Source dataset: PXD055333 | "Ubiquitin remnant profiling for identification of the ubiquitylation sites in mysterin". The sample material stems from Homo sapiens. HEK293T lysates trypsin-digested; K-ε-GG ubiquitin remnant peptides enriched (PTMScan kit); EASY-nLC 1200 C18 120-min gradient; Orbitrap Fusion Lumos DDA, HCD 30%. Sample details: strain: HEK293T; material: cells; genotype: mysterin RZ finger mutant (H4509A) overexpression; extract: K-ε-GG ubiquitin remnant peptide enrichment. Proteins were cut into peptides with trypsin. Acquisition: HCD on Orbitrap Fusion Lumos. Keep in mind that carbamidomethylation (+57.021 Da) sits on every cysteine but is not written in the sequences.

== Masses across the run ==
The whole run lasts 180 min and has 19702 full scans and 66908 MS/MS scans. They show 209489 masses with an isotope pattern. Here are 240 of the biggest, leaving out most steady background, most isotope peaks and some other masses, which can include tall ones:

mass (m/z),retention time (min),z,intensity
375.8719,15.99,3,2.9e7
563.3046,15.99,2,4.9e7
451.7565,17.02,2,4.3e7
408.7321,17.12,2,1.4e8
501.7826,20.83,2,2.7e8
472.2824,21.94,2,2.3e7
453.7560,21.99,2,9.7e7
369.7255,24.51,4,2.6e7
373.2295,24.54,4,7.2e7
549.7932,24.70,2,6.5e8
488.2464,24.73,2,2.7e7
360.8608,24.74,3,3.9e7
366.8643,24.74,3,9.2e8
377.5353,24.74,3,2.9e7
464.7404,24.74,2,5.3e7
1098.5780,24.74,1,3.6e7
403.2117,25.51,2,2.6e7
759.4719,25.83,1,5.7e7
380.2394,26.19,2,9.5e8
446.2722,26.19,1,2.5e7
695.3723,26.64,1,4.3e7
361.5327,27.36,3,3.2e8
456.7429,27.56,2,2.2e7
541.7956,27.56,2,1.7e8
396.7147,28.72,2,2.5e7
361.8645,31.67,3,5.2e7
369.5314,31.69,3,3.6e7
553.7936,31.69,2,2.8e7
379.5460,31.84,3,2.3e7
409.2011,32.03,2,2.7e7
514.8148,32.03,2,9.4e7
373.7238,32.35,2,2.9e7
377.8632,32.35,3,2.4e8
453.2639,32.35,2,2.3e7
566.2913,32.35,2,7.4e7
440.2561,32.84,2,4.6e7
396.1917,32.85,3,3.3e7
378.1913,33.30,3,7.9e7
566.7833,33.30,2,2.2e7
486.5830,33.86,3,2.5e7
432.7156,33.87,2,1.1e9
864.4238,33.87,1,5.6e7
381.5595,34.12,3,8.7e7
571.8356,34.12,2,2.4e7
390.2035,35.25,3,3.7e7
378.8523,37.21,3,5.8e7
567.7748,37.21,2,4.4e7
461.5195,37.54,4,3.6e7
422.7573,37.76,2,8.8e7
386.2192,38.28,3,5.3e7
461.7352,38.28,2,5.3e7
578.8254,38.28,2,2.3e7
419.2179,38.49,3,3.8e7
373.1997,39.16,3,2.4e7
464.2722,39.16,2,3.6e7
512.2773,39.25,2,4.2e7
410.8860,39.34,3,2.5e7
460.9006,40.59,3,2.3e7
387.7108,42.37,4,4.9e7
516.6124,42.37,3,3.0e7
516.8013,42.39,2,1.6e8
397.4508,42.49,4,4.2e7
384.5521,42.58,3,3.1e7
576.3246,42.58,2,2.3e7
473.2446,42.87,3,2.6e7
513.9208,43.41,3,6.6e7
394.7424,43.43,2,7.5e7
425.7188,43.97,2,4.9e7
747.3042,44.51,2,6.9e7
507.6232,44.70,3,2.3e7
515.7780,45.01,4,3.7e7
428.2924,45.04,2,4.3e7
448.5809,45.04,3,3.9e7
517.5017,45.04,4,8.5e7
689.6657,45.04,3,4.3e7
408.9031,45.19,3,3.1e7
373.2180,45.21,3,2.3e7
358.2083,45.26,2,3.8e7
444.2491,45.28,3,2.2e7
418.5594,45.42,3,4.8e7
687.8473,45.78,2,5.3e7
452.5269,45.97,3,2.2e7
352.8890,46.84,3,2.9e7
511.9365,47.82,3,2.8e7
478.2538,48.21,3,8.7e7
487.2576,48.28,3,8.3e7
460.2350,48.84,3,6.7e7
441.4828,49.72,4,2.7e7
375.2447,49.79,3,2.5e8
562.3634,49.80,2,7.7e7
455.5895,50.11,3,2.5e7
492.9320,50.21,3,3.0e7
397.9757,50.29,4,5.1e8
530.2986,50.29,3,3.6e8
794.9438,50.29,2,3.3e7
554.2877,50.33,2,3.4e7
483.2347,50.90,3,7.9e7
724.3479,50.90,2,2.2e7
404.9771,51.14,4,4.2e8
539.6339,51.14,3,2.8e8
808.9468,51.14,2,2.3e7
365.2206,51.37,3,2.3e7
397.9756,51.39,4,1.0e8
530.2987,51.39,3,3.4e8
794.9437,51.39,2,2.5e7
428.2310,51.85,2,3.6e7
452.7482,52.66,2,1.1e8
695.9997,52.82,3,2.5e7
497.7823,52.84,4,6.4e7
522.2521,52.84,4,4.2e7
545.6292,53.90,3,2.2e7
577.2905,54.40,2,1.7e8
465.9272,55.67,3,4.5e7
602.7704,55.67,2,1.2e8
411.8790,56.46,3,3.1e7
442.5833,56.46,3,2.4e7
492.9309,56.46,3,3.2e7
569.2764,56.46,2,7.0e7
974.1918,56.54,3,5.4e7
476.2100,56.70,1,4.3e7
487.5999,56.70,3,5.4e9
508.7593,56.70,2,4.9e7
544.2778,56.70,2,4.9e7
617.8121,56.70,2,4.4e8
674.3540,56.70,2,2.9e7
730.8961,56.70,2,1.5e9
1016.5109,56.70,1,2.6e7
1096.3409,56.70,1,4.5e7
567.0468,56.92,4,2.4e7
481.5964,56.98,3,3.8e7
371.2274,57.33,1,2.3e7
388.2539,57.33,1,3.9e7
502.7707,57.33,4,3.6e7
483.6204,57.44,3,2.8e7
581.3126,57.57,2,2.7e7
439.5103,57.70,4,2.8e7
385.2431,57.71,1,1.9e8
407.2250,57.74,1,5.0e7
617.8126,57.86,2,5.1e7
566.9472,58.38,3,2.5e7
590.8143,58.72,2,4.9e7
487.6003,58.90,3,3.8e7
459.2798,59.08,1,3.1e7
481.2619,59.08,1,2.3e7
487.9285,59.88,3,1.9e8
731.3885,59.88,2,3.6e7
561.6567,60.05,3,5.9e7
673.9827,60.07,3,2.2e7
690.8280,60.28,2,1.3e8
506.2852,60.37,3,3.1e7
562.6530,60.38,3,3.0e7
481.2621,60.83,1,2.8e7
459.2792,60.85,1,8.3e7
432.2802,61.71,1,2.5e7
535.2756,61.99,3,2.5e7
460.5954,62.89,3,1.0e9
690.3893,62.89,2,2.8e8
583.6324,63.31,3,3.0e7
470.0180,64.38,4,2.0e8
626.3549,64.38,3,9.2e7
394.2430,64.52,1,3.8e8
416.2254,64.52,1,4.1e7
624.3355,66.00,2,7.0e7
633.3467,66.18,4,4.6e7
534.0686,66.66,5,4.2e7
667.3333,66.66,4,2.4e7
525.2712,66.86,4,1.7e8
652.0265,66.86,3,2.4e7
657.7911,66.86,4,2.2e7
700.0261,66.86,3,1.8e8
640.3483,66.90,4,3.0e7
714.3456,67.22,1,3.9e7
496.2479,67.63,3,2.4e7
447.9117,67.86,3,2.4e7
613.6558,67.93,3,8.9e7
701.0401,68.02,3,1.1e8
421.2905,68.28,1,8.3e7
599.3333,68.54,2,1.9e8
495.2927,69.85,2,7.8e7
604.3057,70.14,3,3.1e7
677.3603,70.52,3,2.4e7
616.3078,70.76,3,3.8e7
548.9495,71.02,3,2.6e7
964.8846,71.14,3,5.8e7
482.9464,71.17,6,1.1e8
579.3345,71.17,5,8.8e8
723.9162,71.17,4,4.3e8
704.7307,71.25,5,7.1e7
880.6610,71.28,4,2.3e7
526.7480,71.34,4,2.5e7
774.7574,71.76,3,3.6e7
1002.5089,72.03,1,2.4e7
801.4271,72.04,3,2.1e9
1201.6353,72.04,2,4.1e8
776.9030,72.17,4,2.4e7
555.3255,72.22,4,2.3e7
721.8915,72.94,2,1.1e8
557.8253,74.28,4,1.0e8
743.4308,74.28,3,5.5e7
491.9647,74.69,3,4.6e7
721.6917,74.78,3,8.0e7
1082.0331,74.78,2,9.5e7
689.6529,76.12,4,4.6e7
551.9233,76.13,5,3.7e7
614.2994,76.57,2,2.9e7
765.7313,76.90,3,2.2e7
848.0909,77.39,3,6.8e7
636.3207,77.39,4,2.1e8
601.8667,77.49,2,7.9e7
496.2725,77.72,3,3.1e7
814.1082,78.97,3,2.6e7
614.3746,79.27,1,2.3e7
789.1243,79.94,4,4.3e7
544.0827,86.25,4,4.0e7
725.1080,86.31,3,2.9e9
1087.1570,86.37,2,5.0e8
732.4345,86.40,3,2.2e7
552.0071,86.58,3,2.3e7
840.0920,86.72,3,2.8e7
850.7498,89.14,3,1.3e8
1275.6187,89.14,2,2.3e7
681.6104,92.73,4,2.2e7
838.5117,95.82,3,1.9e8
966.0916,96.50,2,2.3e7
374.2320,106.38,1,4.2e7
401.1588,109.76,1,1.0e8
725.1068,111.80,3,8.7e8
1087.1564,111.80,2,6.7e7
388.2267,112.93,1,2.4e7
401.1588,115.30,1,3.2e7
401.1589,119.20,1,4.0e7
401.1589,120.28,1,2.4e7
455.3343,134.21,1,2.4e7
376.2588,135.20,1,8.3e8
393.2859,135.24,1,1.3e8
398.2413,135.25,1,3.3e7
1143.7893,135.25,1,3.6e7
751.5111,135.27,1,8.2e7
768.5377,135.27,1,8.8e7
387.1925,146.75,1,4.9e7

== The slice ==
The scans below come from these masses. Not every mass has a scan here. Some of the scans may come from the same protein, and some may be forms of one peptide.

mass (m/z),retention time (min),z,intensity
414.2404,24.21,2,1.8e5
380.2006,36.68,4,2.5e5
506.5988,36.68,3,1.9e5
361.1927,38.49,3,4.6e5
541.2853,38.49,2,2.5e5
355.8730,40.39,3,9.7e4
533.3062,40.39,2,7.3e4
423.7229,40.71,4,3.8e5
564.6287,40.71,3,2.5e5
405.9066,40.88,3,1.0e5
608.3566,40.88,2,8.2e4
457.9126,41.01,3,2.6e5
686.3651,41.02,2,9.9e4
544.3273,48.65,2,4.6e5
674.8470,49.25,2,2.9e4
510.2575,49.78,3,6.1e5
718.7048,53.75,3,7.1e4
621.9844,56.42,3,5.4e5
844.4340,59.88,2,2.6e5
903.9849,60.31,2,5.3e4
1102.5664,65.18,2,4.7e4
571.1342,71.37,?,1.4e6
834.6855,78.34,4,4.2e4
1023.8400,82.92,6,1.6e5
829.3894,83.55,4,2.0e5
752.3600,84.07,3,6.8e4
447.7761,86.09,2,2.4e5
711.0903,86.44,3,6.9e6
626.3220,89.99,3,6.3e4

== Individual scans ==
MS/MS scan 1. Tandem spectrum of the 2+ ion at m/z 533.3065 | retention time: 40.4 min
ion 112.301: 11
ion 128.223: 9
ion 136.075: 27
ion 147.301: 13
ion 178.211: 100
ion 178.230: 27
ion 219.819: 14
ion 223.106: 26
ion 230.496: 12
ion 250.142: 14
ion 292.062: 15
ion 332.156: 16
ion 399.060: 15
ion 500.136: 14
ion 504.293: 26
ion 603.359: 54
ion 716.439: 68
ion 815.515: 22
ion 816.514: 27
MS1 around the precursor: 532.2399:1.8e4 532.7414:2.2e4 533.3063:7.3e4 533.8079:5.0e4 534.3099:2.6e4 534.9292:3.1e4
Top hit: YSVIVK(gg)SR
Conf.: near certain
From: Glutamate--cysteine ligase regulatory subunit (GCLM, P48507)
Assignments:
  504.293 y3 +K(gg)SR
  603.359 y4 +V
  716.439 y5 +I
  815.515 y6 +V
  332.156 b3-H2O
  223.106 a2
  136.075 immonium Y

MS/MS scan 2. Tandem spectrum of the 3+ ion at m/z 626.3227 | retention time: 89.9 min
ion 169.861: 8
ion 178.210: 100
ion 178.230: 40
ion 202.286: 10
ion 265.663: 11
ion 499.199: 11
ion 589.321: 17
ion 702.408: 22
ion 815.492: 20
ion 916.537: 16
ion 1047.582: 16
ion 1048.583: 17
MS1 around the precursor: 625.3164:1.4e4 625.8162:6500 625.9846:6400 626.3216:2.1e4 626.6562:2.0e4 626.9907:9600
Top hit: QDAAMK(gg)AMTILLEEAK
Conf.: very likely
From: Double-stranded RNA-specific adenosine deaminase (ADAR, P55265)
Assignments:
  589.321 y5
  702.408 y6 +L
  815.492 y7 +I
  916.537 y8 +T
  1047.582 y9 +M
  499.199 b5-H2O
  1048.583 y9 iso1

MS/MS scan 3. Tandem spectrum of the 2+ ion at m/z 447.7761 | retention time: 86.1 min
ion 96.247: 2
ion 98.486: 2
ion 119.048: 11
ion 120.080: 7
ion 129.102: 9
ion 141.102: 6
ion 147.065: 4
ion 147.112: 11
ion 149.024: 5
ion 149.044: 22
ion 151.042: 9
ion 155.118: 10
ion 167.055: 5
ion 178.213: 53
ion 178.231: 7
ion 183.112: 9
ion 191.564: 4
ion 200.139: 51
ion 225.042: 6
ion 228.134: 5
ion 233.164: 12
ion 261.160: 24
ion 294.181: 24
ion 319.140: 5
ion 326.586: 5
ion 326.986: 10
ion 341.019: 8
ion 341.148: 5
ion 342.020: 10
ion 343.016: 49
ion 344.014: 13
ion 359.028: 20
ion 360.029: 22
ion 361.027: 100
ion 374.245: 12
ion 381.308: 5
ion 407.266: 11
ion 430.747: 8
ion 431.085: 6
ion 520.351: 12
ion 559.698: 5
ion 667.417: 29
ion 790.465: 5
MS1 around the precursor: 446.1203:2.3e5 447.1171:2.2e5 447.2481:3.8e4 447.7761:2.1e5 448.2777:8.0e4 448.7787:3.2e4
Top hit: NIFLLFK
Conf.: likely
From: Double-stranded RNA-specific adenosine deaminase (ADAR, P55265), if the peptide is right
Assignments:
  147.112 y1 +K
  294.181 y2 +F
  407.266 y3 +L
  520.351 y4 +L
  667.417 y5 +F
  228.134 b2 +NI
  129.102 y1-H2O
  200.139 a2
  374.245 internal-IFL
  120.080 immonium F

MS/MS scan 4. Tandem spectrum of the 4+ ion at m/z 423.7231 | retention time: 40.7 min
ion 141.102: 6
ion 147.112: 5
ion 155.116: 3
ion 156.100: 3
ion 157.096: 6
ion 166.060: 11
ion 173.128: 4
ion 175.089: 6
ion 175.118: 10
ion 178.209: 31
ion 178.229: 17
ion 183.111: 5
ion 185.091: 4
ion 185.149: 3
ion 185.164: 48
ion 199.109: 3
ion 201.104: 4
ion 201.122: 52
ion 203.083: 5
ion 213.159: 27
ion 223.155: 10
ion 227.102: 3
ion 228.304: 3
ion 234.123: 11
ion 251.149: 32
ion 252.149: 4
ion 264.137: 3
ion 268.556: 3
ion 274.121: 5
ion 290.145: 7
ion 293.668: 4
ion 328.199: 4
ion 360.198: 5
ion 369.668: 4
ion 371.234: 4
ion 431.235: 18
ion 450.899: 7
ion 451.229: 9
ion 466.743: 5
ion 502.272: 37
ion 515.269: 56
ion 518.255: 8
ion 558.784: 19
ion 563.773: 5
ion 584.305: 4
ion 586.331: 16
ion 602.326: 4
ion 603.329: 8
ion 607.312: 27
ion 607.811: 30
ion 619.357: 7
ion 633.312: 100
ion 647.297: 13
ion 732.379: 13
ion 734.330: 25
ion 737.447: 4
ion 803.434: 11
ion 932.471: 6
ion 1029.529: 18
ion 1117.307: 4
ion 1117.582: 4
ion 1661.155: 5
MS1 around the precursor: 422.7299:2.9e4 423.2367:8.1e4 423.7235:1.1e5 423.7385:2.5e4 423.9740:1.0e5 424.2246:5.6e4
Top hit: DLLHPSPEEEK(gg)RK
Conf.: very likely
Alternative assignments: DLLHPSPEEEKRK(gg), long shot
The doubt is over which residue is modified.
From: Small ribosomal subunit protein eS27 (RPS27, P42677)
Assignments (best match):
  147.112 y1 +K
  803.434 y5
  932.471 y6 +E
  466.743 y6^2+
  1029.529 y7 +P
  515.269 y7^2+
  558.784 y8^2+ +S
  607.312 y9^2+ +P
  450.899 y10^3+ +H
  732.379 y11^2+ +L
  201.122 a2
  607.811 y9^2+ iso1

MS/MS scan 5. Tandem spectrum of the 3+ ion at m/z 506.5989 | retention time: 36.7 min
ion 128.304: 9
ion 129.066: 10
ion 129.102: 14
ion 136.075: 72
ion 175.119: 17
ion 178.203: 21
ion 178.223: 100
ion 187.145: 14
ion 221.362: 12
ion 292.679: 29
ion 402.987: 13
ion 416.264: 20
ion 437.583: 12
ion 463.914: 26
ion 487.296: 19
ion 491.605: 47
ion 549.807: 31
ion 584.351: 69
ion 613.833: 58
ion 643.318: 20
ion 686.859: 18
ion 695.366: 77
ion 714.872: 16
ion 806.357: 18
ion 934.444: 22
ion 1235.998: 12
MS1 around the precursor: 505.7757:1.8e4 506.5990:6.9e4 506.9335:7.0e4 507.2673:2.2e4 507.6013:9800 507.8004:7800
Top hit: GAYQDRDKPAQIR
Conf.: near certain
From: T-complex protein 1 subunit delta (CCT4, P50991)
Assignments:
  175.119 y1 +R
  416.264 y3 +QI
  487.296 y4 +A
  584.351 y5 +P
  292.679 y5^2+
  549.807 y9^2+
  613.833 y10^2+ +Q
  695.366 y11^2+ +Y
  463.914 y11^3+
  129.066 b2 +GA
  934.444 b8
  136.075 immonium Y

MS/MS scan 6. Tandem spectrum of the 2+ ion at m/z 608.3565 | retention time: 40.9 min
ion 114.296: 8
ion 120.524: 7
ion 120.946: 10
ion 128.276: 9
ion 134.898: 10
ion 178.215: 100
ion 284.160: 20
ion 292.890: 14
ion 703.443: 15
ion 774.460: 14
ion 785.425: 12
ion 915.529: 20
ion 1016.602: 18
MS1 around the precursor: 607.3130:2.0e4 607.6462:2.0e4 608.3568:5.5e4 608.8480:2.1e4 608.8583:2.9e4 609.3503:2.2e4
Top hit: AQK(gg)AVASLSVK
Conf.: very likely
From: Nucleoprotein TPR (TPR, P12270)
Assignments:
  703.443 y7
  774.460 y8 +A
  1016.602 y9 +K(gg)

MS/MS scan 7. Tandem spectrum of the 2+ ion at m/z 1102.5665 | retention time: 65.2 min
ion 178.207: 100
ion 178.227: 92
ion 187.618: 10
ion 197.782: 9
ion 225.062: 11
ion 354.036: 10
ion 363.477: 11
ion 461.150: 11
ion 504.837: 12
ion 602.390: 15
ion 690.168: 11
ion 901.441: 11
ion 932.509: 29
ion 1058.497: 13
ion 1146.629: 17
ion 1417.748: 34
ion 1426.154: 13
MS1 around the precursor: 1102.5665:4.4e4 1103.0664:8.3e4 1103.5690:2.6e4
Top hit: MIQDGK(gg)GDVTITNDGATILK
Conf.: toss-up
From: T-complex protein 1 subunit delta (CCT4, P50991), if the peptide is right
Assignments:
  602.390 y6
  932.509 y9 +TND
  1146.629 y11 +TI
  1417.748 y14 +GDV
  1058.497 b9

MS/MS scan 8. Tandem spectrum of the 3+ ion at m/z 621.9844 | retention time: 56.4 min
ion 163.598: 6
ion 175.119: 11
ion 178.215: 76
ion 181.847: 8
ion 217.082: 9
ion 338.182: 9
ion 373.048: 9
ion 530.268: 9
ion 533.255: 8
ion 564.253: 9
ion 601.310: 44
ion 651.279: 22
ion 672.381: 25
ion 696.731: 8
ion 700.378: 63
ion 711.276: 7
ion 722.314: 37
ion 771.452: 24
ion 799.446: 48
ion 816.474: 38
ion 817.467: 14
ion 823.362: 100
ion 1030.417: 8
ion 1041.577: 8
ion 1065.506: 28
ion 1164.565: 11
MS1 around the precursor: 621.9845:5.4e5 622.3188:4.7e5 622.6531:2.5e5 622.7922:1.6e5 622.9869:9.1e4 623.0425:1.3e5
Top hit: REPFAVVK(gg)TASEMER
Conf.: near certain
From: Activating molecule in BECN1-regulated autophagy protein 1 (AMBRA1, Q9C0C7)
Assignments:
  175.119 y1 +R
  564.253 y4 +EME
  651.279 y5 +S
  722.314 y6 +A
  823.362 y7 +T
  1065.506 y8 +K(gg)
  533.255 y8^2+
  1164.565 y9 +V
  530.268 b4
  601.310 b5 +A
  700.378 b6 +V
  799.446 b7 +V
  1041.577 b8 +K(gg)
  672.381 a6
  771.452 a7
  217.082 internal-SE

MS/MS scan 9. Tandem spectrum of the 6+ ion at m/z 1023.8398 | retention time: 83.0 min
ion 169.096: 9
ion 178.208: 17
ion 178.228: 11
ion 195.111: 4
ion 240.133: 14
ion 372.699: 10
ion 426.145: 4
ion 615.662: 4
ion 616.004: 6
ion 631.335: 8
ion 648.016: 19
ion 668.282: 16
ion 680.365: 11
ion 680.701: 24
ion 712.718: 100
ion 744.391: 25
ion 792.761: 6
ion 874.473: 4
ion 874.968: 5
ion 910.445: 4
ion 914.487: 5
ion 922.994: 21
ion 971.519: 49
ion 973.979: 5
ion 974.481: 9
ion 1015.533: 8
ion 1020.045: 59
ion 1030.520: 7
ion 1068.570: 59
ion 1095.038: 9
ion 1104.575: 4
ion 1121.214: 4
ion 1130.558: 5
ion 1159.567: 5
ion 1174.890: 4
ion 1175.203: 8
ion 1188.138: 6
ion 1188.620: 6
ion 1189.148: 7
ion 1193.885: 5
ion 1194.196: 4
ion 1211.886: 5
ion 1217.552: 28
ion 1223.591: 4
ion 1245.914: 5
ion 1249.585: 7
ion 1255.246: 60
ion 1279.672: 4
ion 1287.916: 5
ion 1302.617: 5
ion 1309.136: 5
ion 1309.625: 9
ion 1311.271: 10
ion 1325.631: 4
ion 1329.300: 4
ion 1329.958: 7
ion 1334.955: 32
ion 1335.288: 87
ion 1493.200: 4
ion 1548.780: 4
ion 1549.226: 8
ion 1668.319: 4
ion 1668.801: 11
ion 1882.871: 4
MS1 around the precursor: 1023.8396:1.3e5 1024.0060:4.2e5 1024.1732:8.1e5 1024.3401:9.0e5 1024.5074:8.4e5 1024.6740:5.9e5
Top hit: not identified

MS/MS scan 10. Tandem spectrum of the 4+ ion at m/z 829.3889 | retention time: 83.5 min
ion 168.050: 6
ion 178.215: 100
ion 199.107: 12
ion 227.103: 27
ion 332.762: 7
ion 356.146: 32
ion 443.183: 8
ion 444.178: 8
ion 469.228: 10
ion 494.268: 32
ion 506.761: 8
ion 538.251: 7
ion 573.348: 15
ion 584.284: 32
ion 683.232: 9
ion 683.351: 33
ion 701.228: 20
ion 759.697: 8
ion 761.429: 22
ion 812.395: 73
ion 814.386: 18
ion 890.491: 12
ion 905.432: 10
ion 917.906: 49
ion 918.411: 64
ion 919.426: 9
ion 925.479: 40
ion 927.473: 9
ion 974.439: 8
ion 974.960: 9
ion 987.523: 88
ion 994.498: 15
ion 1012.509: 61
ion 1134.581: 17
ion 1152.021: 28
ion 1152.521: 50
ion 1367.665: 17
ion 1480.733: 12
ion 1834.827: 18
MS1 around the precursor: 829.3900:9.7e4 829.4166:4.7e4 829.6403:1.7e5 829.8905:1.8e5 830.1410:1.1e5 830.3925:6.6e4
Top hit: HGFELVELSPEELPEEDDDFPESTGVK(gg)R
Conf.: very likely
From: Alpha- and gamma-adaptin-binding protein p34 (AAGAB, Q6PD74)
Assignments:
  573.348 y4
  761.429 y6 +ST
  987.523 y8 +PE
  494.268 y8^2+
  1134.581 y9 +F
  1834.827 y15
  917.906 y15^2+
  974.439 y16^2+ +L
  1152.021 y19^2+ +PEE
  584.284 b5
  683.351 b6 +V
  812.395 b7 +E
  925.479 b8 +L
  1012.509 b9 +S
  506.761 b9^2+
  1367.665 b12 +PEE
  1480.733 b13 +L
  994.498 b9-H2O
  199.107 internal-PE-CO
  227.103 internal-PE
  356.146 internal-PEE
  469.228 internal-PEEL
  701.228 internal-PEEDDD
  918.411 y15^2+ iso1
  1152.521 y19^2+ iso1

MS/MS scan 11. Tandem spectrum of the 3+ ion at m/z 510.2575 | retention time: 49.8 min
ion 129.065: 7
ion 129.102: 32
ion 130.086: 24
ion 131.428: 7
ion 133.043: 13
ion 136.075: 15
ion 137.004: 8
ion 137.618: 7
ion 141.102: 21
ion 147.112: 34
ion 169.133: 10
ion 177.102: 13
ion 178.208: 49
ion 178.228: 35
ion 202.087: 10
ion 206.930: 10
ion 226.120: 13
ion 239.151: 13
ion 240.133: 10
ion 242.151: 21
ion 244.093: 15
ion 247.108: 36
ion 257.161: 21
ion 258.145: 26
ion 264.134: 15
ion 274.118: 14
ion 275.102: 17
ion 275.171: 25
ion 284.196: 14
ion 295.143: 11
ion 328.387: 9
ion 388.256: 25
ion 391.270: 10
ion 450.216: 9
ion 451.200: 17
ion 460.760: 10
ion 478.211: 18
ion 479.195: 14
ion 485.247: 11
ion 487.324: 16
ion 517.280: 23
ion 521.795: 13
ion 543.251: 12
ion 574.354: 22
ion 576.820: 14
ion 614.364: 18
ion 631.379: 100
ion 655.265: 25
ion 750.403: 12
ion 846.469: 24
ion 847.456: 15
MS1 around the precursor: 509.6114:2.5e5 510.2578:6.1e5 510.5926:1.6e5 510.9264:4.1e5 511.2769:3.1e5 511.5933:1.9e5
Top hit: QYGFCK(gg)GSVIQK
Conf.: near certain
From: Alpha-2-HS-glycoprotein (AHSG, P12763, Bos taurus), a common contaminant
Assignments:
  147.112 y1 +K
  275.171 y2 +Q
  388.256 y3 +I
  487.324 y4 +V
  574.354 y5 +S
  631.379 y6 +G
  517.280 y8^2+ +CK(gg)
  478.211 b7^2+
  129.102 y1-H2O
  130.086 y1-NH3
  257.161 y2-H2O
  258.145 y2-NH3
  274.118 b2-H2O
  275.102 b2-NH3
  479.195 b4-NH3
  264.134 a2
  242.151 internal-IQ
  133.043 immonium C(cam)
  136.075 immonium Y

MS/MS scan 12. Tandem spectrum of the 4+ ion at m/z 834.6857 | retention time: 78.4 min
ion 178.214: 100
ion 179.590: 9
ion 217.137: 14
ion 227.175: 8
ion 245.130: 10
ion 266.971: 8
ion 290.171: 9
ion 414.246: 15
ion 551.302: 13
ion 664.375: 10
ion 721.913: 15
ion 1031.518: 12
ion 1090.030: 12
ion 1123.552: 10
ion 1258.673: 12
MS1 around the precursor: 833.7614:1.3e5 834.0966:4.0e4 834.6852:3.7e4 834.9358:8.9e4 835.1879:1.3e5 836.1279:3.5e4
Top hit: MIQDGK(gg)GDVTITNDGATILKQMQVLHPAAR
Conf.: long shot
Alternative assignments: MIQDGKGDVTITNDGATILK(gg)QMQVLHPAAR, long shot
The doubt is over which residue is modified.
From: T-complex protein 1 subunit delta (CCT4, P50991), if the peptide is right
Assignments (best match):
  414.246 y4
  551.302 y5 +H
  245.130 b2 +MI
  217.137 a2

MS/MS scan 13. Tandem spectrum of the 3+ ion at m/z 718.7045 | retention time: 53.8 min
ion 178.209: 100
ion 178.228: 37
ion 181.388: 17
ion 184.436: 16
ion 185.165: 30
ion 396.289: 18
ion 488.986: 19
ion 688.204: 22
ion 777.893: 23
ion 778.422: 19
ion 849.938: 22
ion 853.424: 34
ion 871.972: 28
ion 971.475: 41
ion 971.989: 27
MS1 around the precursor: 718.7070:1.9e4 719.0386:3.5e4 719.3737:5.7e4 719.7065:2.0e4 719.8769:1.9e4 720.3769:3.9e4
Top hit: LVDQSGPPHEPK(gg)FVYQAK
Conf.: toss-up
Alternative assignments: LVDQSGPPHEPKFVYQAK(gg), long shot
The doubt is over which residue is modified.
From: Double-stranded RNA-specific adenosine deaminase (ADAR, P55265), if the peptide is right
Assignments (best match):
  777.893 y12^2+
  849.938 y14^2+ +SG
  971.475 y16^2+ +DQ
  185.165 a2

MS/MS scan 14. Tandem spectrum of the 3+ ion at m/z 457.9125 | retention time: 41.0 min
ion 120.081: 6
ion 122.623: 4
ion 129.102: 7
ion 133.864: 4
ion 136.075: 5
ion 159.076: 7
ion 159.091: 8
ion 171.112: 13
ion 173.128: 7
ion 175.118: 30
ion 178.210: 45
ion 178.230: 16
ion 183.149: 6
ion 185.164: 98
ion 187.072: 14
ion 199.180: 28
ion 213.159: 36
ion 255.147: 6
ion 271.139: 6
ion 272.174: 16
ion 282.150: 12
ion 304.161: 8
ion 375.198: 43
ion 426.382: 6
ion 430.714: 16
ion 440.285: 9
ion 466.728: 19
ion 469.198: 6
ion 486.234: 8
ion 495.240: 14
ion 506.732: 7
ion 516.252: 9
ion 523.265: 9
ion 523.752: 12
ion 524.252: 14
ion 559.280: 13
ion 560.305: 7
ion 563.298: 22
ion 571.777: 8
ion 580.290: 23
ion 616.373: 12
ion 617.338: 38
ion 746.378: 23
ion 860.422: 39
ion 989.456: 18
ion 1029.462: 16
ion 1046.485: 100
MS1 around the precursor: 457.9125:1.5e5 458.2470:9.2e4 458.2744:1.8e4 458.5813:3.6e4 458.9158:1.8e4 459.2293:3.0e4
Top hit: VLIGENEK(gg)AER
Conf.: near certain
From: Double-stranded RNA-specific adenosine deaminase (ADAR, P55265)
Assignments:
  175.118 y1 +R
  304.161 y2 +E
  375.198 y3 +A
  617.338 y4 +K(gg)
  746.378 y5 +E
  860.422 y6 +N
  430.714 y6^2+
  989.456 y7 +E
  495.240 y7^2+
  1046.485 y8 +G
  523.752 y8^2+
  580.290 y9^2+ +I
  213.159 b2 +VL
  486.234 y7-H2O^2+
  1029.462 y8-NH3
  571.777 y9-NH3^2+
  185.164 a2
  159.076 internal-GE-CO
  171.112 internal-IG
  187.072 internal-GE
  524.252 y8^2+ iso1

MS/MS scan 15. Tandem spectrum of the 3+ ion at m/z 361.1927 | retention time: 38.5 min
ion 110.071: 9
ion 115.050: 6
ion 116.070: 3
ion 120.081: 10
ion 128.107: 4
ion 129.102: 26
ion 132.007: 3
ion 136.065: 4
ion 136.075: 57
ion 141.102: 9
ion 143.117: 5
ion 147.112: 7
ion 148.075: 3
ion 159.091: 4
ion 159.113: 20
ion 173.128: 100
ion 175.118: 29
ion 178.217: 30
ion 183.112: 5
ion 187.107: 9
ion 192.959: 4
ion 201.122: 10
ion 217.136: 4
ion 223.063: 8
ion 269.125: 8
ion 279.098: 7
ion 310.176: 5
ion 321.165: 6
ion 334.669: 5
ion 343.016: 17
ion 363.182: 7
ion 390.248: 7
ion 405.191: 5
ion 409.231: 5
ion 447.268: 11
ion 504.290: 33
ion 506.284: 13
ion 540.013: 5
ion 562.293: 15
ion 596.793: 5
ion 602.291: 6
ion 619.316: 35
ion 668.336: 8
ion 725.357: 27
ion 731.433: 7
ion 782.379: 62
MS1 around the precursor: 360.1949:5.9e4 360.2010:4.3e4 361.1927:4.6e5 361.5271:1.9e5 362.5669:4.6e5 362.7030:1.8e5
Top hit: VSIYDSK(gg)R
Conf.: near certain
From: Double-stranded RNA-specific adenosine deaminase (ADAR, P55265)
Assignments:
  175.118 y1 +R
  504.290 y3 +SK(gg)
  619.316 y4 +D
  782.379 y5 +Y
  187.107 b2 +VS
  602.291 y4-NH3
  159.113 a2
  136.075 immonium Y

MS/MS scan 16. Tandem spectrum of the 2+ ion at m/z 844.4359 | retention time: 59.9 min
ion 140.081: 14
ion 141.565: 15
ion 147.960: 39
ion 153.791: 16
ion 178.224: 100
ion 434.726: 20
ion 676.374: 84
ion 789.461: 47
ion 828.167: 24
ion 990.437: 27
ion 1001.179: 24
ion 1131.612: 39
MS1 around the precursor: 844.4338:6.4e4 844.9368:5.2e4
Top hit: ELENANDLLSATK(gg)R
Conf.: toss-up
From: Nucleoprotein TPR (TPR, P12270), if the peptide is right
Assignments:
  676.374 y5
  789.461 y6 +L
  1131.612 y9 +NDL

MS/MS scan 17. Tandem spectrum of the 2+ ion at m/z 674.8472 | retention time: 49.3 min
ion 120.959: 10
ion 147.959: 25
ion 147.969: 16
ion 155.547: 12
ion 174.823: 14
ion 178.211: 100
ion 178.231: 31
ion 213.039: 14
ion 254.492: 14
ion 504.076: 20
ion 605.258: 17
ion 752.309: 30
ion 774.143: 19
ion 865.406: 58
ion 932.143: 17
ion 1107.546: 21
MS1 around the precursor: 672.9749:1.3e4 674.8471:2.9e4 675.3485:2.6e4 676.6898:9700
Top hit: VAAK(gg)LFDEEGR
Conf.: very likely
From: Ubinuclein-2 (UBN2, Q6ZU65)
Assignments:
  605.258 y5
  752.309 y6 +F
  865.406 y7 +L
  1107.546 y8 +K(gg)

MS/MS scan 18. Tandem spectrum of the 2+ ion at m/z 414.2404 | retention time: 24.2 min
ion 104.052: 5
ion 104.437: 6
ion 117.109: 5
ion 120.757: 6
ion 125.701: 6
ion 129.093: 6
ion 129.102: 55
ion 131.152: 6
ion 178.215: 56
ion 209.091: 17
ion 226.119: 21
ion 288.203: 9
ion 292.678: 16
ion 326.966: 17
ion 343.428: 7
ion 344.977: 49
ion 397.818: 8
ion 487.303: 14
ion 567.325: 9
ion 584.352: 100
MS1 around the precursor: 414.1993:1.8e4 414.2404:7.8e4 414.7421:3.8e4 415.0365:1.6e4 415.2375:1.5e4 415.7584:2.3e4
Relative to scan 5, the neutral mass is about 690.31 Da lighter. Recurring here: scan 5's y4, y5 and y5^2+.
Top hit: DKPAQIR
Conf.: likely
From: T-complex protein 1 subunit delta (CCT4, P50991), if the peptide is right
Assignments:
  288.203 y2 +IR
  487.303 y4 +AQ
  584.352 y5 +P
  292.678 y5^2+
  567.325 y5-NH3
  226.119 b2-H2O

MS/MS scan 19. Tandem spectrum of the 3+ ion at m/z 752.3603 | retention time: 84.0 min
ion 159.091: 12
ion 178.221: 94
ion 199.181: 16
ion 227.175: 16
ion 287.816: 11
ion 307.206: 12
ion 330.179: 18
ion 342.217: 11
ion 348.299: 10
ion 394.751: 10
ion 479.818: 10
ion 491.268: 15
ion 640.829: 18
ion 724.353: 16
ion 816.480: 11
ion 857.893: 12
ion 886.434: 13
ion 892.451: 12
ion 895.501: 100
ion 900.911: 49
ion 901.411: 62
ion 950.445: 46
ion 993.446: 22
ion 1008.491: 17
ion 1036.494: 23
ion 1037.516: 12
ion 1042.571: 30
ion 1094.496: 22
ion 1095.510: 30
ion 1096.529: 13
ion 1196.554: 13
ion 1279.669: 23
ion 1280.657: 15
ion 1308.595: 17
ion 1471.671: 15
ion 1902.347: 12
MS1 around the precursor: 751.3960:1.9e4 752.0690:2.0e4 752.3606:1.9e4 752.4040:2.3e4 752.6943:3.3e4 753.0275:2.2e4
Top hit: (ac)-AK(gg)VSELYDVTWEEMRDK
Conf.: very likely
From: ER membrane protein complex subunit 2 (EMC2, Q15006)
Assignments:
  993.446 y7
  1094.496 y8 +T
  1308.595 y10 +DV
  900.911 y14^2+
  950.445 y15^2+ +V
  159.091 immonium W
  901.411 y14^2+ iso1

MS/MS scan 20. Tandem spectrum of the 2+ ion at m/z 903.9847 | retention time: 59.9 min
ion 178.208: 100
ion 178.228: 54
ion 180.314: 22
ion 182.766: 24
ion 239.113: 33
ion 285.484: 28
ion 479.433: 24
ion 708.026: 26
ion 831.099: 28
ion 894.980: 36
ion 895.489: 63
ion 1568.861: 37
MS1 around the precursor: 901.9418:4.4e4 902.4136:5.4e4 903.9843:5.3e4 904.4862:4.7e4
Top hit: HTLNQIDSVK(gg)VWPR
Conf.: toss-up
From: Alpha-2-HS-glycoprotein (AHSG, P12763, Bos taurus), a common contaminant, if the peptide is right
Assignments:
  1568.861 y12
  239.113 b2 +HT
  894.980 prec-H2O^2+
  895.489 prec-NH3^2+

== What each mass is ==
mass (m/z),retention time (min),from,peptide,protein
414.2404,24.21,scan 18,DKPAQIR (uncertain),"CCT4, if the peptide is right"
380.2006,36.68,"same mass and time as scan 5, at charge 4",GAYQDRDKPAQIR,CCT4
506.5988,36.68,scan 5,GAYQDRDKPAQIR,CCT4
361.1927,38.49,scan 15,VSIYDSK(gg)R,ADAR
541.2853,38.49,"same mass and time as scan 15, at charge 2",VSIYDSK(gg)R,ADAR
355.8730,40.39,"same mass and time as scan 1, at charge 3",YSVIVK(gg)SR,GCLM
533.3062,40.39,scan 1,YSVIVK(gg)SR,GCLM
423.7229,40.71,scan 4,DLLHPSPEEEK(gg)RK (site uncertain),RPS27
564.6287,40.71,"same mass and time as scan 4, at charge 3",DLLHPSPEEEK(gg)RK (site uncertain),RPS27
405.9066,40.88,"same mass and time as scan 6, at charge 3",AQK(gg)AVASLSVK,TPR
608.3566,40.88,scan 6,AQK(gg)AVASLSVK,TPR
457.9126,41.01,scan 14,VLIGENEK(gg)AER,ADAR
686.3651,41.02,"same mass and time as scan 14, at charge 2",VLIGENEK(gg)AER,ADAR
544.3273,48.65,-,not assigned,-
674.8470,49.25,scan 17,VAAK(gg)LFDEEGR,UBN2
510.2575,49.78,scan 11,QYGFCK(gg)GSVIQK,"AHSG of Bos taurus, a contaminant"
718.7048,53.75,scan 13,LVDQSGPPHEPK(gg)FVYQAK (only a guess),"ADAR, if the peptide is right"
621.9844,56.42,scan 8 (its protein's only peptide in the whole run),REPFAVVK(gg)TASEMER,AMBRA1 (rests on one peptide)
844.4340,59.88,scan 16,ELENANDLLSATK(gg)R (uncertain),"TPR, if the peptide is right"
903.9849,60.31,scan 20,HTLNQIDSVK(gg)VWPR (uncertain),"AHSG of Bos taurus, a contaminant, if the peptide is right"
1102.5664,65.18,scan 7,MIQDGK(gg)GDVTITNDGATILK (uncertain),"CCT4, if the peptide is right"
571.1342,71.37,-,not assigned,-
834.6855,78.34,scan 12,MIQDGK(gg)GDVTITNDGATILKQMQVLHPAAR (only a guess),"CCT4, if the peptide is right"
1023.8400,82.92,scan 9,not assigned,-
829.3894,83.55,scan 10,HGFELVELSPEELPEEDDDFPESTGVK(gg)R,AAGAB
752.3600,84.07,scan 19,(ac)-AK(gg)VSELYDVTWEEMRDK,EMC2
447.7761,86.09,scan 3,NIFLLFK (uncertain),"ADAR, if the peptide is right"
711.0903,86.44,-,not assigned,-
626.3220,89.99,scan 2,QDAAMK(gg)AMTILLEEAK,ADAR

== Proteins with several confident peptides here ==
- Scans 2, 14 and 15: 3 peptides of Double-stranded RNA-specific adenosine deaminase (ADAR, P55265). These scans cover residues 559-574, 791-801 and 1109-1116 of its 1226 residues. Scans 3 and 13 may belong here too.